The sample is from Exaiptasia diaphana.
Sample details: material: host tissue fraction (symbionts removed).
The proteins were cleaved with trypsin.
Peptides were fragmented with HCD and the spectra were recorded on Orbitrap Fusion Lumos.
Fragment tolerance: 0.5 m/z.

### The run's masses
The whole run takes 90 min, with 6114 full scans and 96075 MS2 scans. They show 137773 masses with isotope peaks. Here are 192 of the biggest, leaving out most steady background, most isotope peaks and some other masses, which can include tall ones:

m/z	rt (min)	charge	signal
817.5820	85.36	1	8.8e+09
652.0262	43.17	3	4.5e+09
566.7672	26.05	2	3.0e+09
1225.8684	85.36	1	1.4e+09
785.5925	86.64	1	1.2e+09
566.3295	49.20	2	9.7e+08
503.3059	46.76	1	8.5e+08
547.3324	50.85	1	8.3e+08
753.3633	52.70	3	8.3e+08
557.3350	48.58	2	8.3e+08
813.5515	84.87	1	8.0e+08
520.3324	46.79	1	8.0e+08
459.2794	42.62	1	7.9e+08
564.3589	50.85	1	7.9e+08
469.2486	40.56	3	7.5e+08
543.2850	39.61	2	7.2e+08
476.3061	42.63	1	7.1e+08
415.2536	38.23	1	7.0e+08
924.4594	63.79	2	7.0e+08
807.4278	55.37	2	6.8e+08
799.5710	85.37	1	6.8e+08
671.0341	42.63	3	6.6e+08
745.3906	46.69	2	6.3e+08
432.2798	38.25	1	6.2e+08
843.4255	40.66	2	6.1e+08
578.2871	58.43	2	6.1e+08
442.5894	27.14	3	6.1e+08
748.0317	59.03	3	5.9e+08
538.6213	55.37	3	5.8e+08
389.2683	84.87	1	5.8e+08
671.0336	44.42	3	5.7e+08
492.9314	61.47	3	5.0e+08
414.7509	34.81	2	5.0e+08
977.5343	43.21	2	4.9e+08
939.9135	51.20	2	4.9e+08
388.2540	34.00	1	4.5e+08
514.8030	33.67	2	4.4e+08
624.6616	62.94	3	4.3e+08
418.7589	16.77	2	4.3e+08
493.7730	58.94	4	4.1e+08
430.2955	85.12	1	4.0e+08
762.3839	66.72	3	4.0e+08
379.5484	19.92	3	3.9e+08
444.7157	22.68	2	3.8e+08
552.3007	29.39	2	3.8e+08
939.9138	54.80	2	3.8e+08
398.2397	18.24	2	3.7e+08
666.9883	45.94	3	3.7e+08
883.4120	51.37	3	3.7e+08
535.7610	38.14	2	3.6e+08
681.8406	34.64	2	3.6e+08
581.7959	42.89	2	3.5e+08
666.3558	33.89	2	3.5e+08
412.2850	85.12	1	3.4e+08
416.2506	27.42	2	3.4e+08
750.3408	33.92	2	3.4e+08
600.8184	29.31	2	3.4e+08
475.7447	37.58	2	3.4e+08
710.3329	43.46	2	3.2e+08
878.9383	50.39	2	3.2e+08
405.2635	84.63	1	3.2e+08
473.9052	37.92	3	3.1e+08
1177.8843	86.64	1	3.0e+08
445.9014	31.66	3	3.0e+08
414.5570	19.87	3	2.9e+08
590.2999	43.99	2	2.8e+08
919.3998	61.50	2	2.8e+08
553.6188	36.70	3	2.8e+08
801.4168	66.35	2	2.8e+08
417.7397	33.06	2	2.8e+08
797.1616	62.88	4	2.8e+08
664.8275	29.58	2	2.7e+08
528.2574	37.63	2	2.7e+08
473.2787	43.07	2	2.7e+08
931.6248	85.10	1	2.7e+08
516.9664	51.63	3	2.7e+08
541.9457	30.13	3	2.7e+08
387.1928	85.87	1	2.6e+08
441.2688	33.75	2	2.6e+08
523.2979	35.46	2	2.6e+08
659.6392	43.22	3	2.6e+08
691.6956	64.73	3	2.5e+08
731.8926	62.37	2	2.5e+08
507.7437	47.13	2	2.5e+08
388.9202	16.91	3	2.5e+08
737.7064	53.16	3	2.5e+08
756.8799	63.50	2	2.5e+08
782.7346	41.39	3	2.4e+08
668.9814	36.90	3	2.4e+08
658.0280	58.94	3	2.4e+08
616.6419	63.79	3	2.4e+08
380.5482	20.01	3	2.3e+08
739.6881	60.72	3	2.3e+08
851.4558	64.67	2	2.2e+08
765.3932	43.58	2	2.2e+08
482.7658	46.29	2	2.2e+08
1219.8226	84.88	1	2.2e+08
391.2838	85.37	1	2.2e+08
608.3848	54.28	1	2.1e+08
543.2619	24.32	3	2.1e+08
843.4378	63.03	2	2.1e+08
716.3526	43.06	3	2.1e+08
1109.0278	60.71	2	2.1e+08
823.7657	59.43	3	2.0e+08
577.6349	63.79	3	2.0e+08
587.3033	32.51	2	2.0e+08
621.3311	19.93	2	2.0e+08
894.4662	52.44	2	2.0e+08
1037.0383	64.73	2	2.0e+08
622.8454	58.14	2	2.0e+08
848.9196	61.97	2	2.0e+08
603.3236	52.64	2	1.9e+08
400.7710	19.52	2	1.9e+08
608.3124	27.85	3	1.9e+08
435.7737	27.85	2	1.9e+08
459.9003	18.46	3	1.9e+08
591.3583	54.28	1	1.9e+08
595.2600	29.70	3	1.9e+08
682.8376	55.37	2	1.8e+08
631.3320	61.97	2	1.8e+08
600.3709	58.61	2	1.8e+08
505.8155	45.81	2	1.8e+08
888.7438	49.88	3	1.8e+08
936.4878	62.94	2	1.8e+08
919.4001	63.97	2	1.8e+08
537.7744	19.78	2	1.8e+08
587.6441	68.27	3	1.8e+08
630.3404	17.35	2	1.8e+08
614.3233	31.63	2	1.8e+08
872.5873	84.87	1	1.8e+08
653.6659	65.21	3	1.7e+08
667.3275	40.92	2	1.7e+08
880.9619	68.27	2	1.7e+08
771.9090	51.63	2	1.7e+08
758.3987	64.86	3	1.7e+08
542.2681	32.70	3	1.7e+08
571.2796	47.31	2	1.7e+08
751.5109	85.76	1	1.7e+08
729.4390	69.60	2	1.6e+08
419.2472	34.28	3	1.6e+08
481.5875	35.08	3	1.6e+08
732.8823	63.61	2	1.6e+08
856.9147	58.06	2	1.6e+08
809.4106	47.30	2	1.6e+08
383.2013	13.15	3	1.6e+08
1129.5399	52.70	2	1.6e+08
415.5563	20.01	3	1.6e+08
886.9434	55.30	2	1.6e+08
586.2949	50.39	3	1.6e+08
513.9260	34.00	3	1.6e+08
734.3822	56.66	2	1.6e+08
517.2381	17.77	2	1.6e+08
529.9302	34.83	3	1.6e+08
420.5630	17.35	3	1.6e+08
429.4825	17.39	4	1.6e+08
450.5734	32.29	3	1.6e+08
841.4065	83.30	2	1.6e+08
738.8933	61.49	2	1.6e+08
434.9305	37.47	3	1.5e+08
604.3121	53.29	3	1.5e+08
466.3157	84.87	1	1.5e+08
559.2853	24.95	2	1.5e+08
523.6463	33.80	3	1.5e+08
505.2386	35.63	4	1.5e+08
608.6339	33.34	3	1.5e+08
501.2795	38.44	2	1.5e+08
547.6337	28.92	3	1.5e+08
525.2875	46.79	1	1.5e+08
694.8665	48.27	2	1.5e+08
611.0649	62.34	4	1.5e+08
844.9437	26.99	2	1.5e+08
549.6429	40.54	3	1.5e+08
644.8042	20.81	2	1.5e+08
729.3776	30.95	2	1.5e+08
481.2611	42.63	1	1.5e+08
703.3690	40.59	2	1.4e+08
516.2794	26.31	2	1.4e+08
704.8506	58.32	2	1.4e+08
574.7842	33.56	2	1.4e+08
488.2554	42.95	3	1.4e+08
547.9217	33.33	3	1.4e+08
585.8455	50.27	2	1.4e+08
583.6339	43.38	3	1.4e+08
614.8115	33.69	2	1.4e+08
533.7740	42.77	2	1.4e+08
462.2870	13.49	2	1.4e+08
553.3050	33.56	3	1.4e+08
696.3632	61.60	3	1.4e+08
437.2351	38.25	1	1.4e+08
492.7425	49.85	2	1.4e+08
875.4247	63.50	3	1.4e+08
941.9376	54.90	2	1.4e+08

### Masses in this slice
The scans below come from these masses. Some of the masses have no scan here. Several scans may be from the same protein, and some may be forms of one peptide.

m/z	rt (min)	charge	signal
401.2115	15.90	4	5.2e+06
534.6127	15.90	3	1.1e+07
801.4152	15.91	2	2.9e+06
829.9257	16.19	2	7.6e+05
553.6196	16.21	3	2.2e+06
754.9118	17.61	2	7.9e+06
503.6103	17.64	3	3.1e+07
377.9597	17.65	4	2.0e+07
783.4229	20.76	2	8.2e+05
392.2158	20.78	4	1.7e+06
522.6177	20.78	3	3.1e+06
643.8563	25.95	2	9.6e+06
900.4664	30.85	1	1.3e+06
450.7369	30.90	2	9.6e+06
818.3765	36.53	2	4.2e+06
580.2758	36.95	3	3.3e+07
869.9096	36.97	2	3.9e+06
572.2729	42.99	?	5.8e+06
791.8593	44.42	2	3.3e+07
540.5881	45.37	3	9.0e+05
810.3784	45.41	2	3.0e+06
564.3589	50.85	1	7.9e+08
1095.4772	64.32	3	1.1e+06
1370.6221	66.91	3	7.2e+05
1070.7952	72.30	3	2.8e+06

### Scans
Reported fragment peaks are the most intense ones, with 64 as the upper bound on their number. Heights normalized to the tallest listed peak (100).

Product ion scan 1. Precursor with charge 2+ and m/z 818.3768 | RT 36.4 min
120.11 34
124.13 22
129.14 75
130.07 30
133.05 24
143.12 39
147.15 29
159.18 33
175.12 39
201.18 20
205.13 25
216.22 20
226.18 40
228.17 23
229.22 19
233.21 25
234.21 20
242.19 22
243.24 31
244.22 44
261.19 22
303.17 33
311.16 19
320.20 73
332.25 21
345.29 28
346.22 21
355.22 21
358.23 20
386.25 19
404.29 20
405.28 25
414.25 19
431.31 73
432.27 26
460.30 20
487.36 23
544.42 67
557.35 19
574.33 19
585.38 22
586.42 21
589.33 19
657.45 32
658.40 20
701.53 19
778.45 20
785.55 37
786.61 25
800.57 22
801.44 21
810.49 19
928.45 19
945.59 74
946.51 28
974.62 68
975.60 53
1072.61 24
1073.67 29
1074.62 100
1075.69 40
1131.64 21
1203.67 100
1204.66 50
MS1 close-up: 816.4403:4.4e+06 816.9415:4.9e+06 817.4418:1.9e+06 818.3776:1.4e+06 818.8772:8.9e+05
Peptide: GM(ox)DLEEC(cam)QIIQQR
Confidence in the match: very strong, 99%
Interpreted peaks:
y8: 1074.62
y9: 1203.67
y7: 945.59
y3: 431.31
b3: 320.20
y4: 544.42
y9 iso1: 1204.66
y8 iso1: 1075.69
y1: 175.12
y6: 785.55
y2: 303.17
y5: 657.45
y7 iso1: 946.51
y3 iso1: 432.27
b2: 205.13
a4: 405.28
y3-NH3: 414.25

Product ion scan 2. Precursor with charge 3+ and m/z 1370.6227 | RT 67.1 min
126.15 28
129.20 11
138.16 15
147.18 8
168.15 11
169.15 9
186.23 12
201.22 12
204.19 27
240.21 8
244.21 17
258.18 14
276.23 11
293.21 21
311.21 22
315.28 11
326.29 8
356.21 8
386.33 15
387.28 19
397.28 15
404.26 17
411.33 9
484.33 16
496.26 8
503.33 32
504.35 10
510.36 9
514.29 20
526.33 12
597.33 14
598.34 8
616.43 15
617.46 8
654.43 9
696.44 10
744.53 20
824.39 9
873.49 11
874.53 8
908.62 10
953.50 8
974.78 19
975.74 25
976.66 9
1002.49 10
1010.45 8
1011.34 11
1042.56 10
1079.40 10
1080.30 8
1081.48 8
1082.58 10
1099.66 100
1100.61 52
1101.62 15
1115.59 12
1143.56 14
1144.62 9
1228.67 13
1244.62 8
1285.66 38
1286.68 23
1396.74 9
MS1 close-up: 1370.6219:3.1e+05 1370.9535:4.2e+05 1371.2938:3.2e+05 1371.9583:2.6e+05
Peptide: DLPALEDKC(cam)TSLEQDAEQLC(cam)SEYQGEPEEQIVQEK at M+1
Confidence in the match: very strong, 98%
Interpreted peaks:
y9: 1099.66
y9 iso1: 1100.61
y11: 1285.66
y4: 503.33
y11 iso1: 1286.68
y6: 744.53
y3-NH3: 387.28
y3: 404.26
y3-H2O: 386.33
y5: 616.43
b4: 397.28
y2-H2O: 258.18
b10: 1143.56
y10: 1228.67
a10: 1115.59
a2: 201.22
y2: 276.23
y1-H2O: 129.20
y7: 873.49
y4 iso1: 504.35
y8: 1002.49
b19(2+): 1079.40
y9-NH3: 1082.58
b9: 1042.56
b10 iso1: 1144.62
y12-NH3: 1396.74
b5: 510.36
b3: 326.29
y1: 147.18
y9-H2O: 1081.48
y5 iso1: 617.46
y7 iso1: 874.53

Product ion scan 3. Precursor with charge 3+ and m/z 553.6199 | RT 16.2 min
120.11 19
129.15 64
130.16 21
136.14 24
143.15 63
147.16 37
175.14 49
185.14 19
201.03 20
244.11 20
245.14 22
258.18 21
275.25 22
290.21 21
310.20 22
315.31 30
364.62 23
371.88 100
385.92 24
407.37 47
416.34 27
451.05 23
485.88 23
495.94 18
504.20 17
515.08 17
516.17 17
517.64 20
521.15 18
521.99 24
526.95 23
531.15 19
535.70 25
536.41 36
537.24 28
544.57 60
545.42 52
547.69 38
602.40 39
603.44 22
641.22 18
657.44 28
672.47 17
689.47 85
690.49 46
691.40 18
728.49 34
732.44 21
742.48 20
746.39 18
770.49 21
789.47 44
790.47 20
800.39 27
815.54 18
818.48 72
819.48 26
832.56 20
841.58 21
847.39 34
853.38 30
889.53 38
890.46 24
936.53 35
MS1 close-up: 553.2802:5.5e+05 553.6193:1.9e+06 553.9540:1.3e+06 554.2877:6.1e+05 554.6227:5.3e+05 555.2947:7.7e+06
Peptide: KRDE(cam)ALAESGELQR
Confidence in the match: weak, 55%
Other possibilities: KRD(cam)EALAESGELQR (very weak, 35%); something unlisted (very weak, 10%)
The doubt is over which residue is modified.
Interpreted peaks (best match):
y6: 689.47
y7: 818.48
b2(2+): 143.15
y4: 545.42
y1: 175.14
y6 iso1: 690.49
y5: 602.40
parent-H2O(3+): 547.69
y8: 889.53
b5: 657.44
y3: 416.34
y7 iso1: 819.48
y8 iso1: 890.46
b6(2+): 385.92
b8(2+): 485.88
b6: 770.49
b7: 841.58
a6: 742.48

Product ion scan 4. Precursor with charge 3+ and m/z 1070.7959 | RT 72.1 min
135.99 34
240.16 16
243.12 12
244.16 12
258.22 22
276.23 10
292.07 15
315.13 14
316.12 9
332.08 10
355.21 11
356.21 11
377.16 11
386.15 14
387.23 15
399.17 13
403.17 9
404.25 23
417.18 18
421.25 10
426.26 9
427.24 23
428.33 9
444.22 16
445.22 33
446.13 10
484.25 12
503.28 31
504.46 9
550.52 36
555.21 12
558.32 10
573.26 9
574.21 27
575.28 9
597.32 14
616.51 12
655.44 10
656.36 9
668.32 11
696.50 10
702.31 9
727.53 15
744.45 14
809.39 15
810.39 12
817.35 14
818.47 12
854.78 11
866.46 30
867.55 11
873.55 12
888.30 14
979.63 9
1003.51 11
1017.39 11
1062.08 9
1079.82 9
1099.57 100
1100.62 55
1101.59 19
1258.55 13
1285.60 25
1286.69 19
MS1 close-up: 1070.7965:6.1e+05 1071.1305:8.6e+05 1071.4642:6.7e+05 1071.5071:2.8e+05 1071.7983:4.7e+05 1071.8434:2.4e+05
Peptide: C(pyrocam)TSLEQDAEQLC(cam)SEYQGEPEEQIVQEK
Confidence in the match: moderate, 70%
Other possibilities: something unlisted (very weak, 30%)
Interpreted peaks:
y9: 1099.57
y9 iso1: 1100.62
y9(2+): 550.52
Imm-Y: 135.99
b4: 445.22
y4: 503.28
b5: 574.21
y11: 1285.60
b4-H2O: 427.24
y3: 404.25
y11 iso1: 1286.69
a4: 417.18
y3-NH3: 387.23
b7: 817.35
b8: 888.30
y3-H2O: 386.15
y6: 744.45
b11: 1258.55
y5: 616.51
y7: 873.55
b9: 1017.39
b3: 332.08
b4 iso1: 446.13
y2: 276.23
b5 iso1: 575.28
b6: 702.31
y4 iso1: 504.46
b4-H2O iso1: 428.33

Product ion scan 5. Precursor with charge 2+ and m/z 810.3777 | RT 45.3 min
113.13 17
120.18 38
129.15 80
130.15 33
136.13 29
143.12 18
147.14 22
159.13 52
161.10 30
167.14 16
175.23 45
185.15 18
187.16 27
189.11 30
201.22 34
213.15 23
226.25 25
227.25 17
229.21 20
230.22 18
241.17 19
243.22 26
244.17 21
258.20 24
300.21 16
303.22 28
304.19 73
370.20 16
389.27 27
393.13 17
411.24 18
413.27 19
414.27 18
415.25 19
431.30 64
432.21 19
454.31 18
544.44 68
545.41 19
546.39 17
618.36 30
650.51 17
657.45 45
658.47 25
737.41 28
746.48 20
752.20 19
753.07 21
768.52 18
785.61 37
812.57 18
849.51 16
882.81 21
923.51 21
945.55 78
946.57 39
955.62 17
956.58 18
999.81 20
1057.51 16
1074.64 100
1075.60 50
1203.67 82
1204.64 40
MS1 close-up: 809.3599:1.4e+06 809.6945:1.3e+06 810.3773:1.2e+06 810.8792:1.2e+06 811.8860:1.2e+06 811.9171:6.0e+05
Compared with scan 1, the neutral mass is about 16.00 Da lighter. Shared peaks include scan 1's y2, y3, y4, y5, y6, y7, y8 and y9. Moved by the same mass: scan 1's b2 to 189.11, b3 to 304.19.
Peptide: GMDLEEC(cam)QIIQQR
Confidence in the match: very strong, 99%
Interpreted peaks:
y8: 1074.64
y9: 1203.67
y7: 945.55
b3: 304.19
y4: 544.44
y3: 431.30
y8 iso1: 1075.60
y5: 657.45
y1: 175.23
y9 iso1: 1204.64
y7 iso1: 946.57
y6: 785.61
a2: 161.10
b2: 189.11
y2: 303.22
a4: 389.27
y5 iso1: 658.47
y3-H2O: 413.27
y4 iso1: 545.41
y3 iso1: 432.21
y6-NH3: 768.52

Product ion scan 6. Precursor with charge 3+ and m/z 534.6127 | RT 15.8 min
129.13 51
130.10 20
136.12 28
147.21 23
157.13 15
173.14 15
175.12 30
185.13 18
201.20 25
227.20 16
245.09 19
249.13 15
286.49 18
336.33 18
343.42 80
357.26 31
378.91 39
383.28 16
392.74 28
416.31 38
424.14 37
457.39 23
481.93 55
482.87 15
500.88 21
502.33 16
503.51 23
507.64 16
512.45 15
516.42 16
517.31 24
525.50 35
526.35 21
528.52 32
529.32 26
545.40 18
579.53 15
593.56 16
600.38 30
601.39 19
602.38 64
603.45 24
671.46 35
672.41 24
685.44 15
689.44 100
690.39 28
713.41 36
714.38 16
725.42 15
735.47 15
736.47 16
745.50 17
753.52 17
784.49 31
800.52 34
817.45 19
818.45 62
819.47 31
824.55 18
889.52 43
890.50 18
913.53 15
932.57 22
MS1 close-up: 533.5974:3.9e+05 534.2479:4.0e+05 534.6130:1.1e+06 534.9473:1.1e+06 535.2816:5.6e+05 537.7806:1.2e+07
Peptide: KRDEALAESGELQR
Confidence in the match: very strong, 99%
Interpreted peaks:
y6: 689.44
y5: 602.38
y7: 818.45
y8: 889.52
y3: 416.31
b6: 713.41
b7: 784.49
b6(2+): 357.26
y7 iso1: 819.47
b5: 600.38
y1: 175.12
y6 iso1: 690.39
b7(2+): 392.74
y5 iso1: 603.45
b8(2+): 457.39
b9(2+): 500.88
y4: 545.40
y8 iso1: 890.50
b3-NH3: 383.28
b8: 913.53
a6: 685.44
y1-H2O: 157.13

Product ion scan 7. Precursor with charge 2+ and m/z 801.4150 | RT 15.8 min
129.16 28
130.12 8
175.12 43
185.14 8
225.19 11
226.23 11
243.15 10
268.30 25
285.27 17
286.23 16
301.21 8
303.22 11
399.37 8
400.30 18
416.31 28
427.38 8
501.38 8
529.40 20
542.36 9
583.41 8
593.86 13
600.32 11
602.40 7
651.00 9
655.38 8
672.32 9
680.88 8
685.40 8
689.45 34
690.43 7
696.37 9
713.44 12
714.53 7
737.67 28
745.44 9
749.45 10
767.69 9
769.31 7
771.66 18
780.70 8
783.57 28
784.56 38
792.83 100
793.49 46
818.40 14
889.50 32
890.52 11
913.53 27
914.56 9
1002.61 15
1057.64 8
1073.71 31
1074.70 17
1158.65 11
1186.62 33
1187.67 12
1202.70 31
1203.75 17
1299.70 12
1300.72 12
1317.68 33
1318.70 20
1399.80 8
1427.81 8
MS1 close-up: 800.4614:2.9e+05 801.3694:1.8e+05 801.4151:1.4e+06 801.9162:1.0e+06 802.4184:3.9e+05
Same neutral mass as scan 6, in a different charge state and at about the same time. Recurring here: scan 6's b7, b8, y1, y3, y5, y6, y7 and y8.
Peptide: KRDEALAESGELQR
Confidence in the match: very strong, 99%
Interpreted peaks:
parent-H2O(2+): 792.83
y1: 175.12
b7: 784.56
y6: 689.45
y12: 1317.68
b11: 1186.62
y8: 889.50
y11: 1202.70
y10: 1073.71
y3: 416.31
y13(2+): 737.67
b8: 913.53
b2-NH3: 268.30
b4: 529.40
y12 iso1: 1318.70
b3: 400.30
b2: 285.27
y10 iso1: 1074.70
y11 iso1: 1203.75
y9: 1002.61
y7: 818.40
b11(2+): 593.86
b11 iso1: 1187.67
b12: 1299.70
b12 iso1: 1300.72
b6: 713.44
y8 iso1: 890.52
y2: 303.22
a11: 1158.65
b5: 600.32
b6-NH3: 696.37
y6-NH3: 672.32
b8 iso1: 914.56
a6: 685.40
b10: 1057.64
b5-NH3: 583.41
b13: 1427.81
y3-NH3: 399.37
a13: 1399.80
a4: 501.38
y5: 602.40
y6 iso1: 690.43

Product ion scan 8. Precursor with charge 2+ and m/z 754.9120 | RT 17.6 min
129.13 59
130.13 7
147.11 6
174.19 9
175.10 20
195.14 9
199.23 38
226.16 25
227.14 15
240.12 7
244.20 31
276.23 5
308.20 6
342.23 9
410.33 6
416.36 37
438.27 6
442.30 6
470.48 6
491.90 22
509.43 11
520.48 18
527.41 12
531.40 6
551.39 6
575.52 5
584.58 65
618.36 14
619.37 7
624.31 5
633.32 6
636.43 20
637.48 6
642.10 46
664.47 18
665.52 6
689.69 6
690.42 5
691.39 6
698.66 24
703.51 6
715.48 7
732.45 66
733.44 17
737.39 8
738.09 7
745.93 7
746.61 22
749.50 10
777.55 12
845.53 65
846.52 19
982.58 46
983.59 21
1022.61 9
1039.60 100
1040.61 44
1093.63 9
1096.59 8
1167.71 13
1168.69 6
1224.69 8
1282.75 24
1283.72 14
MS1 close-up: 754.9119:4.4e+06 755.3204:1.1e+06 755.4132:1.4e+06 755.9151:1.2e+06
Peptide: LIDKGHINSDQIR
Confidence in the match: very strong, 99%
Interpreted peaks:
y9: 1039.60
y6: 732.45
y7: 845.53
y10(2+): 584.58
y8: 982.58
y11(2+): 642.10
y9 iso1: 1040.61
a2: 199.23
y3: 416.36
y12(2+): 698.66
y11: 1282.75
y8(2+): 491.90
y8 iso1: 983.59
y1: 175.10
a6: 636.43
y7 iso1: 846.52
y9(2+): 520.48
b6: 664.47
y6 iso1: 733.44
y11 iso1: 1283.72
y5: 618.36
y10: 1167.71
b7: 777.55
b5: 527.41
b5-H2O: 509.43
a7: 749.50
b3: 342.23
y9-NH3: 1022.61
b10: 1093.63
y6-NH3: 715.48
parent-H2O(2+): 745.93
y5 iso1: 619.37
y4: 531.40
y10 iso1: 1168.69
a4: 442.30
b6 iso1: 665.52
b4: 470.48
y10-H2O(2+): 575.52

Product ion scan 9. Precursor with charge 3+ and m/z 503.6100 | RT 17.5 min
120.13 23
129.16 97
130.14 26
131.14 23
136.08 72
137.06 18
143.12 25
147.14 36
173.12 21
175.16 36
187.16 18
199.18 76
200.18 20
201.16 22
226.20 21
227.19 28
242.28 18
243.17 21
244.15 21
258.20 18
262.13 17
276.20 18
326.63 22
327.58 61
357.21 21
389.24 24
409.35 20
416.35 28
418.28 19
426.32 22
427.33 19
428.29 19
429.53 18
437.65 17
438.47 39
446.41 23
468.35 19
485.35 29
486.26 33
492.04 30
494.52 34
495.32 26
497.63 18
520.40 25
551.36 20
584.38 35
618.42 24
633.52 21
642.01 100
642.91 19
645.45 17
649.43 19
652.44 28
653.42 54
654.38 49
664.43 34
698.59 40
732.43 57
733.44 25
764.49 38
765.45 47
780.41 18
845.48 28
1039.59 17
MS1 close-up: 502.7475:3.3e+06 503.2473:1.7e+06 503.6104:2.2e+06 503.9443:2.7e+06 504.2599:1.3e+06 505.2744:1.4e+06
The same neutral mass as scan 8, in a different charge state and at about the same time. Shared peaks include scan 8's y6, y7, y8(2+), y9, y9(2+), y10(2+), y11(2+) and y12(2+).
Peptide: LIDKGHINSDQIR
Confidence in the match: very strong, 99%
Interpreted peaks:
y11(2+): 642.01
a2: 199.18
y6: 732.43
y12(2+): 698.59
y1: 175.16
y10(2+): 584.38
b6: 664.43
y8(2+): 492.04
y7: 845.48
y3: 416.35
b2: 227.19
y6 iso1: 733.44
y9(2+): 520.40
y5: 618.42
b7(2+): 389.24
b8(2+): 446.41
parent-H2O(3+): 497.63
y9: 1039.59

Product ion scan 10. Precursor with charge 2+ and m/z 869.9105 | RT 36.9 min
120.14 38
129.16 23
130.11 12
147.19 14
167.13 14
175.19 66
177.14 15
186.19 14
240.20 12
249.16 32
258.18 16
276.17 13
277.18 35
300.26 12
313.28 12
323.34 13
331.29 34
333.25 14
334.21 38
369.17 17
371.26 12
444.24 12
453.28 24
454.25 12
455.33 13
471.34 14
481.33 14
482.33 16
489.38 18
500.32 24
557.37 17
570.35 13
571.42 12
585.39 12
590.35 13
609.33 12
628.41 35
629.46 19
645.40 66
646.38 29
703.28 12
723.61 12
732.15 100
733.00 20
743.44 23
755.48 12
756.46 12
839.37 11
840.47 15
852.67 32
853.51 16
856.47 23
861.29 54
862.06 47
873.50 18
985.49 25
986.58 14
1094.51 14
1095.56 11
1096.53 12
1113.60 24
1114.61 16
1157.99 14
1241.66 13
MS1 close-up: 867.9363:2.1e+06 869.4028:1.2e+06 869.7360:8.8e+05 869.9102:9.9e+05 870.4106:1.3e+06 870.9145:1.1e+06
Peptide: FEGFQQELDANERR
Confidence in the match: very strong, 99%
Interpreted peaks:
y12(2+): 732.15
y5: 645.40
y1: 175.19
parent-H2O(2+): 861.29
b3: 334.21
b2: 277.18
y5-NH3: 628.41
y2: 331.29
a2: 249.16
y5 iso1: 646.38
y8-NH3: 985.49
y9-NH3: 1113.60
a4: 453.28
y7-NH3: 856.47
y6-NH3: 743.44
y7: 873.50
y4-NH3: 557.37
y9-NH3 iso1: 1114.61
b9: 1094.51
y8-NH3 iso1: 986.58
b4: 481.33
y10-NH3: 1241.66
y2-H2O: 313.28
b5: 609.33
b9 iso1: 1095.56

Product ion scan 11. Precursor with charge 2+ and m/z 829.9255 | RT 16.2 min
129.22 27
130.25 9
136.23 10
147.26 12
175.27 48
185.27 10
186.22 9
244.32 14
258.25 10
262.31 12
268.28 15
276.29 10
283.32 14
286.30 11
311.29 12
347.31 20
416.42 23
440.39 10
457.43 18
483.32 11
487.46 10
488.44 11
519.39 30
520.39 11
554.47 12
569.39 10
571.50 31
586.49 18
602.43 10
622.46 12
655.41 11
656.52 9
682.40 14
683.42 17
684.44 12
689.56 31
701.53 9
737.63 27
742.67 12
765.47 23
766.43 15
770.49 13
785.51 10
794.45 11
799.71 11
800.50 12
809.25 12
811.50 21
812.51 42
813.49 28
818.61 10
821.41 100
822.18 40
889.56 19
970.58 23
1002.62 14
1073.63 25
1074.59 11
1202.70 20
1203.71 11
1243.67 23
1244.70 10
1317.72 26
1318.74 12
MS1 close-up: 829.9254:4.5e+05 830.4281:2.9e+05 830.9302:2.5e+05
Relative to scan 6, the neutral mass is about 57.02 Da heavier. The peaks in common include that scan's y1, y3, y5, y6, y7 and y8. Shifted by that mass: that scan's b6 to 770.49, b8 to 970.58.
Peptide: (cam)-KRDEALAESGELQR
Confidence in the match: moderate, 80%
Other possibilities: something unlisted (very weak, 20%)
Interpreted peaks:
parent-H2O(2+): 821.41
y1: 175.27
y6: 689.56
y13(2+): 737.63
y12: 1317.72
y10: 1073.63
y3: 416.42
b11: 1243.67
b8: 970.58
y11: 1202.70
y8: 889.56
b4: 586.49
b3: 457.43
y9: 1002.62
b6: 770.49
y12 iso1: 1318.74
y7-H2O: 800.50
y11 iso1: 1203.71
y10 iso1: 1074.59
y2-NH3: 286.30
b11 iso1: 1244.70
b3-NH3: 440.39
y5: 602.43
b4-NH3: 569.39
y7: 818.61
b1: 186.22

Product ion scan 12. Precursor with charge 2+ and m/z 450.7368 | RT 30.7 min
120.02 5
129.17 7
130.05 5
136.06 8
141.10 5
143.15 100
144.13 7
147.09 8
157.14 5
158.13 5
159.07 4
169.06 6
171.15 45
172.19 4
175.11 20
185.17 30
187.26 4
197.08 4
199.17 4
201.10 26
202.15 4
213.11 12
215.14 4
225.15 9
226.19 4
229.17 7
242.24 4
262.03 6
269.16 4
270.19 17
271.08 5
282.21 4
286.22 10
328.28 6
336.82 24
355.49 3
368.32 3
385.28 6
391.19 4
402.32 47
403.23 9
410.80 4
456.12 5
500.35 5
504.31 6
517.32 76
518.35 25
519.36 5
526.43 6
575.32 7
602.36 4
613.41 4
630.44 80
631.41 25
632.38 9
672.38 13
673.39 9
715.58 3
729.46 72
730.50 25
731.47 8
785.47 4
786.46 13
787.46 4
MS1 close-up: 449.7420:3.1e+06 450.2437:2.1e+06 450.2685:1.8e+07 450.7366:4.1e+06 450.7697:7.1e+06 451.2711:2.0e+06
Peptide: DLPALEDK
Confidence in the match: strong, 90%
Interpreted peaks:
a2: 201.10
y6(2+): 336.82
y6: 672.38
y1: 147.09
b2: 229.17
y1-H2O: 129.17
y5: 575.32
y4: 504.31
y2: 262.03
y7: 785.47
y3: 391.19

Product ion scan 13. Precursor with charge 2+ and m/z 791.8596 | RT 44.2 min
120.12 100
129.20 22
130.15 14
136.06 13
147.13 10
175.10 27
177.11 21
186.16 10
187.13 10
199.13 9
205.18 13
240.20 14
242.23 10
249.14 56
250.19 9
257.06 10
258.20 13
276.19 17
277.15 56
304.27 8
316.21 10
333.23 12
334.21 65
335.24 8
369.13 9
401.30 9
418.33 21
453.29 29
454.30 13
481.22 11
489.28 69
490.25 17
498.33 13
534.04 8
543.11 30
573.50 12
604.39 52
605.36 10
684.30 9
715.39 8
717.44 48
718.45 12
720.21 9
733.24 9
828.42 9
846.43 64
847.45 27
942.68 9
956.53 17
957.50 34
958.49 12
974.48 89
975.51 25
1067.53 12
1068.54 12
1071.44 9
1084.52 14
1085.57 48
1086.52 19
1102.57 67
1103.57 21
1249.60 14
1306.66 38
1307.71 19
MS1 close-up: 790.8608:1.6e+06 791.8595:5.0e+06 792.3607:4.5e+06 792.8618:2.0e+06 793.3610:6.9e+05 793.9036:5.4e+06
Against scan 10, this peptide measures about 156.10 Da lighter. The peaks in common include that scan's b2, b3, b4 and y1. Shifted by that mass: scan 10's y5 to 489.28 (y4 here), y7 to 717.44 (y6 here).
Peptide: FEGFQQELDANER
Confidence in the match: very strong, 99%
Interpreted peaks:
y8: 974.48
y4: 489.28
y9: 1102.57
b3: 334.21
y7: 846.43
b2: 277.15
a2: 249.14
y5: 604.39
y9-NH3: 1085.57
y6: 717.44
y11: 1306.66
y8-NH3: 957.50
a4: 453.29
y1: 175.10
y7 iso1: 847.45
y8 iso1: 975.51
y9 iso1: 1103.57
y3: 418.33
y11 iso1: 1307.71
y9-NH3 iso1: 1086.52
y4 iso1: 490.25
y8-H2O: 956.53
y9-H2O: 1084.52
y10: 1249.60
y8-NH3 iso1: 958.49
y6 iso1: 718.45
b4: 481.22
b3-H2O: 316.21
y5 iso1: 605.36
y7-H2O: 828.42
y3-NH3: 401.30
y2: 304.27

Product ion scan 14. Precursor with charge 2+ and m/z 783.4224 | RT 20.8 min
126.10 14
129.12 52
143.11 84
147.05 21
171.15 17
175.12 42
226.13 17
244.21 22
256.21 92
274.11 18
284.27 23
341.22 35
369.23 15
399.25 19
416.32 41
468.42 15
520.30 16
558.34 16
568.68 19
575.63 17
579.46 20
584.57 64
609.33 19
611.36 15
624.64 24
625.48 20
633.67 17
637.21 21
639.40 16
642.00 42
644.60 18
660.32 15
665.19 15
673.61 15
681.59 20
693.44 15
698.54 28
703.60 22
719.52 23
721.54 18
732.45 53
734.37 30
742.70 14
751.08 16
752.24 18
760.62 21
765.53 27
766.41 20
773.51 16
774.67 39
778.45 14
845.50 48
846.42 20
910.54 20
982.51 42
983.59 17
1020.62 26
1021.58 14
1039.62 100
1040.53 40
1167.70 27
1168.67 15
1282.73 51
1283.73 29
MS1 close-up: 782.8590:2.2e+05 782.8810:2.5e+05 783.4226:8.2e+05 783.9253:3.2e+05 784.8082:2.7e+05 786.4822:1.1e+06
Against scan 8, the neutral mass is about 57.02 Da heavier. Shared peaks include scan 8's y8, y9, y9(2+), y10, y10(2+), y11, y11(2+) and y12(2+). Shifted by that mass: that scan's b3 to 399.25, b6 to 721.54.
Peptide: (cam)-LIDKGHINSDQIR
Confidence in the match: strong, 90%
Interpreted peaks:
y9: 1039.62
a2: 256.21
a1: 143.11
y10(2+): 584.57
y6: 732.45
y11: 1282.73
y7: 845.50
y8: 982.51
y1: 175.12
y11(2+): 642.00
y3: 416.32
y9 iso1: 1040.53
parent-H2O(2+): 774.67
y11 iso1: 1283.73
y12(2+): 698.54
y10: 1167.70
b2: 284.27
y7 iso1: 846.42
b3: 399.25
b6: 721.54
b1: 171.15
y8 iso1: 983.59
y9(2+): 520.30
a6: 693.44
y10 iso1: 1168.67

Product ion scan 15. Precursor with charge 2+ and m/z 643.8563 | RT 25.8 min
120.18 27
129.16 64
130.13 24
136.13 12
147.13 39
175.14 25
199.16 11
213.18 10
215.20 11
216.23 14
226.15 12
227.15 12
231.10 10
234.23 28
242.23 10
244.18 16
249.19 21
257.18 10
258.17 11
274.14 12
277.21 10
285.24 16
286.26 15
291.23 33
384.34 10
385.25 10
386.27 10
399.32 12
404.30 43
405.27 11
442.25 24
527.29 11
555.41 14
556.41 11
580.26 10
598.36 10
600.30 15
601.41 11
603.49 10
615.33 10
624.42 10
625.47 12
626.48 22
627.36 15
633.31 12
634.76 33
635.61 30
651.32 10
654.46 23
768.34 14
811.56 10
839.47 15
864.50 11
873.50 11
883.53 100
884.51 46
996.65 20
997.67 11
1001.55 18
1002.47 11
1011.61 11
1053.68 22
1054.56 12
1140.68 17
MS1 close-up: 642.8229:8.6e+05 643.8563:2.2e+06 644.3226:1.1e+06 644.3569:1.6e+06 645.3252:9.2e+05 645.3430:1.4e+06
Peptide: RVE(cam)LVNDLGSK
Confidence in the match: very weak, 20%
Other possibilities: (cam)-RVELVNDLGSK (very weak, 15%); something unlisted (moderate, 65%)
The doubt is over which residue is modified.
Interpreted peaks (best match):
b7: 883.53
a1: 129.16
b7 iso1: 884.51
y4: 404.30
y1: 147.13
parent-H2O(2+): 634.76
y3: 291.23
y2: 234.23
b3: 442.25
b5: 654.46
b9: 1053.68
a5: 626.48
b8: 996.65
b10: 1140.68
b4: 555.41
y2-H2O: 216.23
y6: 633.31
b9 iso1: 1054.56
y4 iso1: 405.27
a4 or b9(2+): 527.29
b8 iso1: 997.67
y4-H2O: 386.27
y6-H2O: 615.33

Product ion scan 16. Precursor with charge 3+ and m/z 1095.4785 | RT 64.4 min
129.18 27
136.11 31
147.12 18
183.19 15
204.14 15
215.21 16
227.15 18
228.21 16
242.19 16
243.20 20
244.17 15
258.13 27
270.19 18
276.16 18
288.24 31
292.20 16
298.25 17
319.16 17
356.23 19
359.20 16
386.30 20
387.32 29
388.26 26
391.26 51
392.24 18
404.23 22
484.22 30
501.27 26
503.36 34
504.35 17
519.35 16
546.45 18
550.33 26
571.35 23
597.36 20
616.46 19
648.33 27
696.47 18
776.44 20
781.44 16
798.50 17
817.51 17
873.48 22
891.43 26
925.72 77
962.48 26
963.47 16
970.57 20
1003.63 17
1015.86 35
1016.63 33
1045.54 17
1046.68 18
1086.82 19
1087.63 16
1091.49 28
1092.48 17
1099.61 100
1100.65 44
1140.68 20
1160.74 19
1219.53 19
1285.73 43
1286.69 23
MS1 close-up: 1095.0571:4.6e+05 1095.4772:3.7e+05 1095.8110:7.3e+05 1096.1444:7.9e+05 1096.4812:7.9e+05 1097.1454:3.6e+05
Peptide: (cam)-C(cam)TSLEQDAEQLC(cam)SEYQGEPEEQIVQEK
Confidence in the match: weak, 60%
Other possibilities: something unlisted (weak, 40%)
Interpreted peaks:
y9: 1099.61
y9 iso1: 1100.65
y11: 1285.73
y4: 503.36
Imm-Y: 136.11
b9: 1091.49
b5: 648.33
y1-H2O: 129.18
y9(2+): 550.33
b4-H2O: 501.27
b8: 962.48
b7: 891.43
y11 iso1: 1286.69
y3: 404.23
y7: 873.48
y3-H2O: 386.30
b6: 776.44
y5: 616.46
b10: 1219.53
y1: 147.12
y2: 276.16
b9 iso1: 1092.48
b2: 319.16
b8 iso1: 963.47
b13-H2O(2+): 781.44
b4: 519.35

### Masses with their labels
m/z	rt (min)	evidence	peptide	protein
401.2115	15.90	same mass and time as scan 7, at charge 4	KRDEALAESGELQR	Spectrin beta chain (A0A913X4F3)
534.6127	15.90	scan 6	KRDEALAESGELQR	Spectrin beta chain (A0A913X4F3)
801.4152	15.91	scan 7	KRDEALAESGELQR	Spectrin beta chain (A0A913X4F3)
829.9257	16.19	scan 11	(cam)-KRDEALAESGELQR (uncertain)	Spectrin beta chain (A0A913X4F3), if the peptide is right
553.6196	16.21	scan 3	KRDE(cam)ALAESGELQR (site uncertain)	Spectrin beta chain (A0A913X4F3)
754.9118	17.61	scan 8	LIDKGHINSDQIR	Spectrin beta chain (A0A913X4F3)
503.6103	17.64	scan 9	LIDKGHINSDQIR	Spectrin beta chain (A0A913X4F3)
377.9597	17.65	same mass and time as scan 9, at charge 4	LIDKGHINSDQIR	Spectrin beta chain (A0A913X4F3)
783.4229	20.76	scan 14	(cam)-LIDKGHINSDQIR	Spectrin beta chain (A0A913X4F3)
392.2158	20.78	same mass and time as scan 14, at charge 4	(cam)-LIDKGHINSDQIR	Spectrin beta chain (A0A913X4F3)
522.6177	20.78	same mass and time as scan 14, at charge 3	(cam)-LIDKGHINSDQIR	Spectrin beta chain (A0A913X4F3)
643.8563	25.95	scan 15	RVE(cam)LVNDLGSK (only a guess)	Spectrin beta chain (A0A913X4F3), if the peptide is right
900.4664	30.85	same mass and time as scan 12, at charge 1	DLPALEDK	Spectrin beta chain (A0A913X4F3)
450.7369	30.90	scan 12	DLPALEDK	Spectrin beta chain (A0A913X4F3)
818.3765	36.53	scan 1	GM(ox)DLEEC(cam)QIIQQR	Spectrin beta chain (A0A913X4F3)
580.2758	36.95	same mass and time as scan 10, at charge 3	FEGFQQELDANERR	Spectrin beta chain (A0A913X4F3)
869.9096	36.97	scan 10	FEGFQQELDANERR	Spectrin beta chain (A0A913X4F3)
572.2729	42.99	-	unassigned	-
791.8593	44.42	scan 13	FEGFQQELDANER	Spectrin beta chain (A0A913X4F3)
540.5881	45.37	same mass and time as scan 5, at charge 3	GMDLEEC(cam)QIIQQR	Spectrin beta chain (A0A913X4F3)
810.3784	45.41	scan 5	GMDLEEC(cam)QIIQQR	Spectrin beta chain (A0A913X4F3)
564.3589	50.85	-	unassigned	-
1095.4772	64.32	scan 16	(cam)-C(cam)TSLEQDAEQLC(cam)SEYQGEPEEQIVQEK (uncertain)	Spectrin beta chain (A0A913X4F3), if the peptide is right
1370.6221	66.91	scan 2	DLPALEDKC(cam)TSLEQDAEQLC(cam)SEYQGEPEEQIVQEK at M+1	Spectrin beta chain (A0A913X4F3)
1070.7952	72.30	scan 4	C(pyrocam)TSLEQDAEQLC(cam)SEYQGEPEEQIVQEK (uncertain)	Spectrin beta chain (A0A913X4F3), if the peptide is right

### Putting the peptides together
- Scans 1, 2, 3, 5, 6, 7, 8, 9, 10, 12, 13 and 14: 7 peptides of Spectrin beta chain (A0A913X4F3). These scans cover residues 919-945, 956-968, 1047-1081 and 1098-1111 of its 2353 residues. Scans 4, 11, 15 and 16 may belong here too.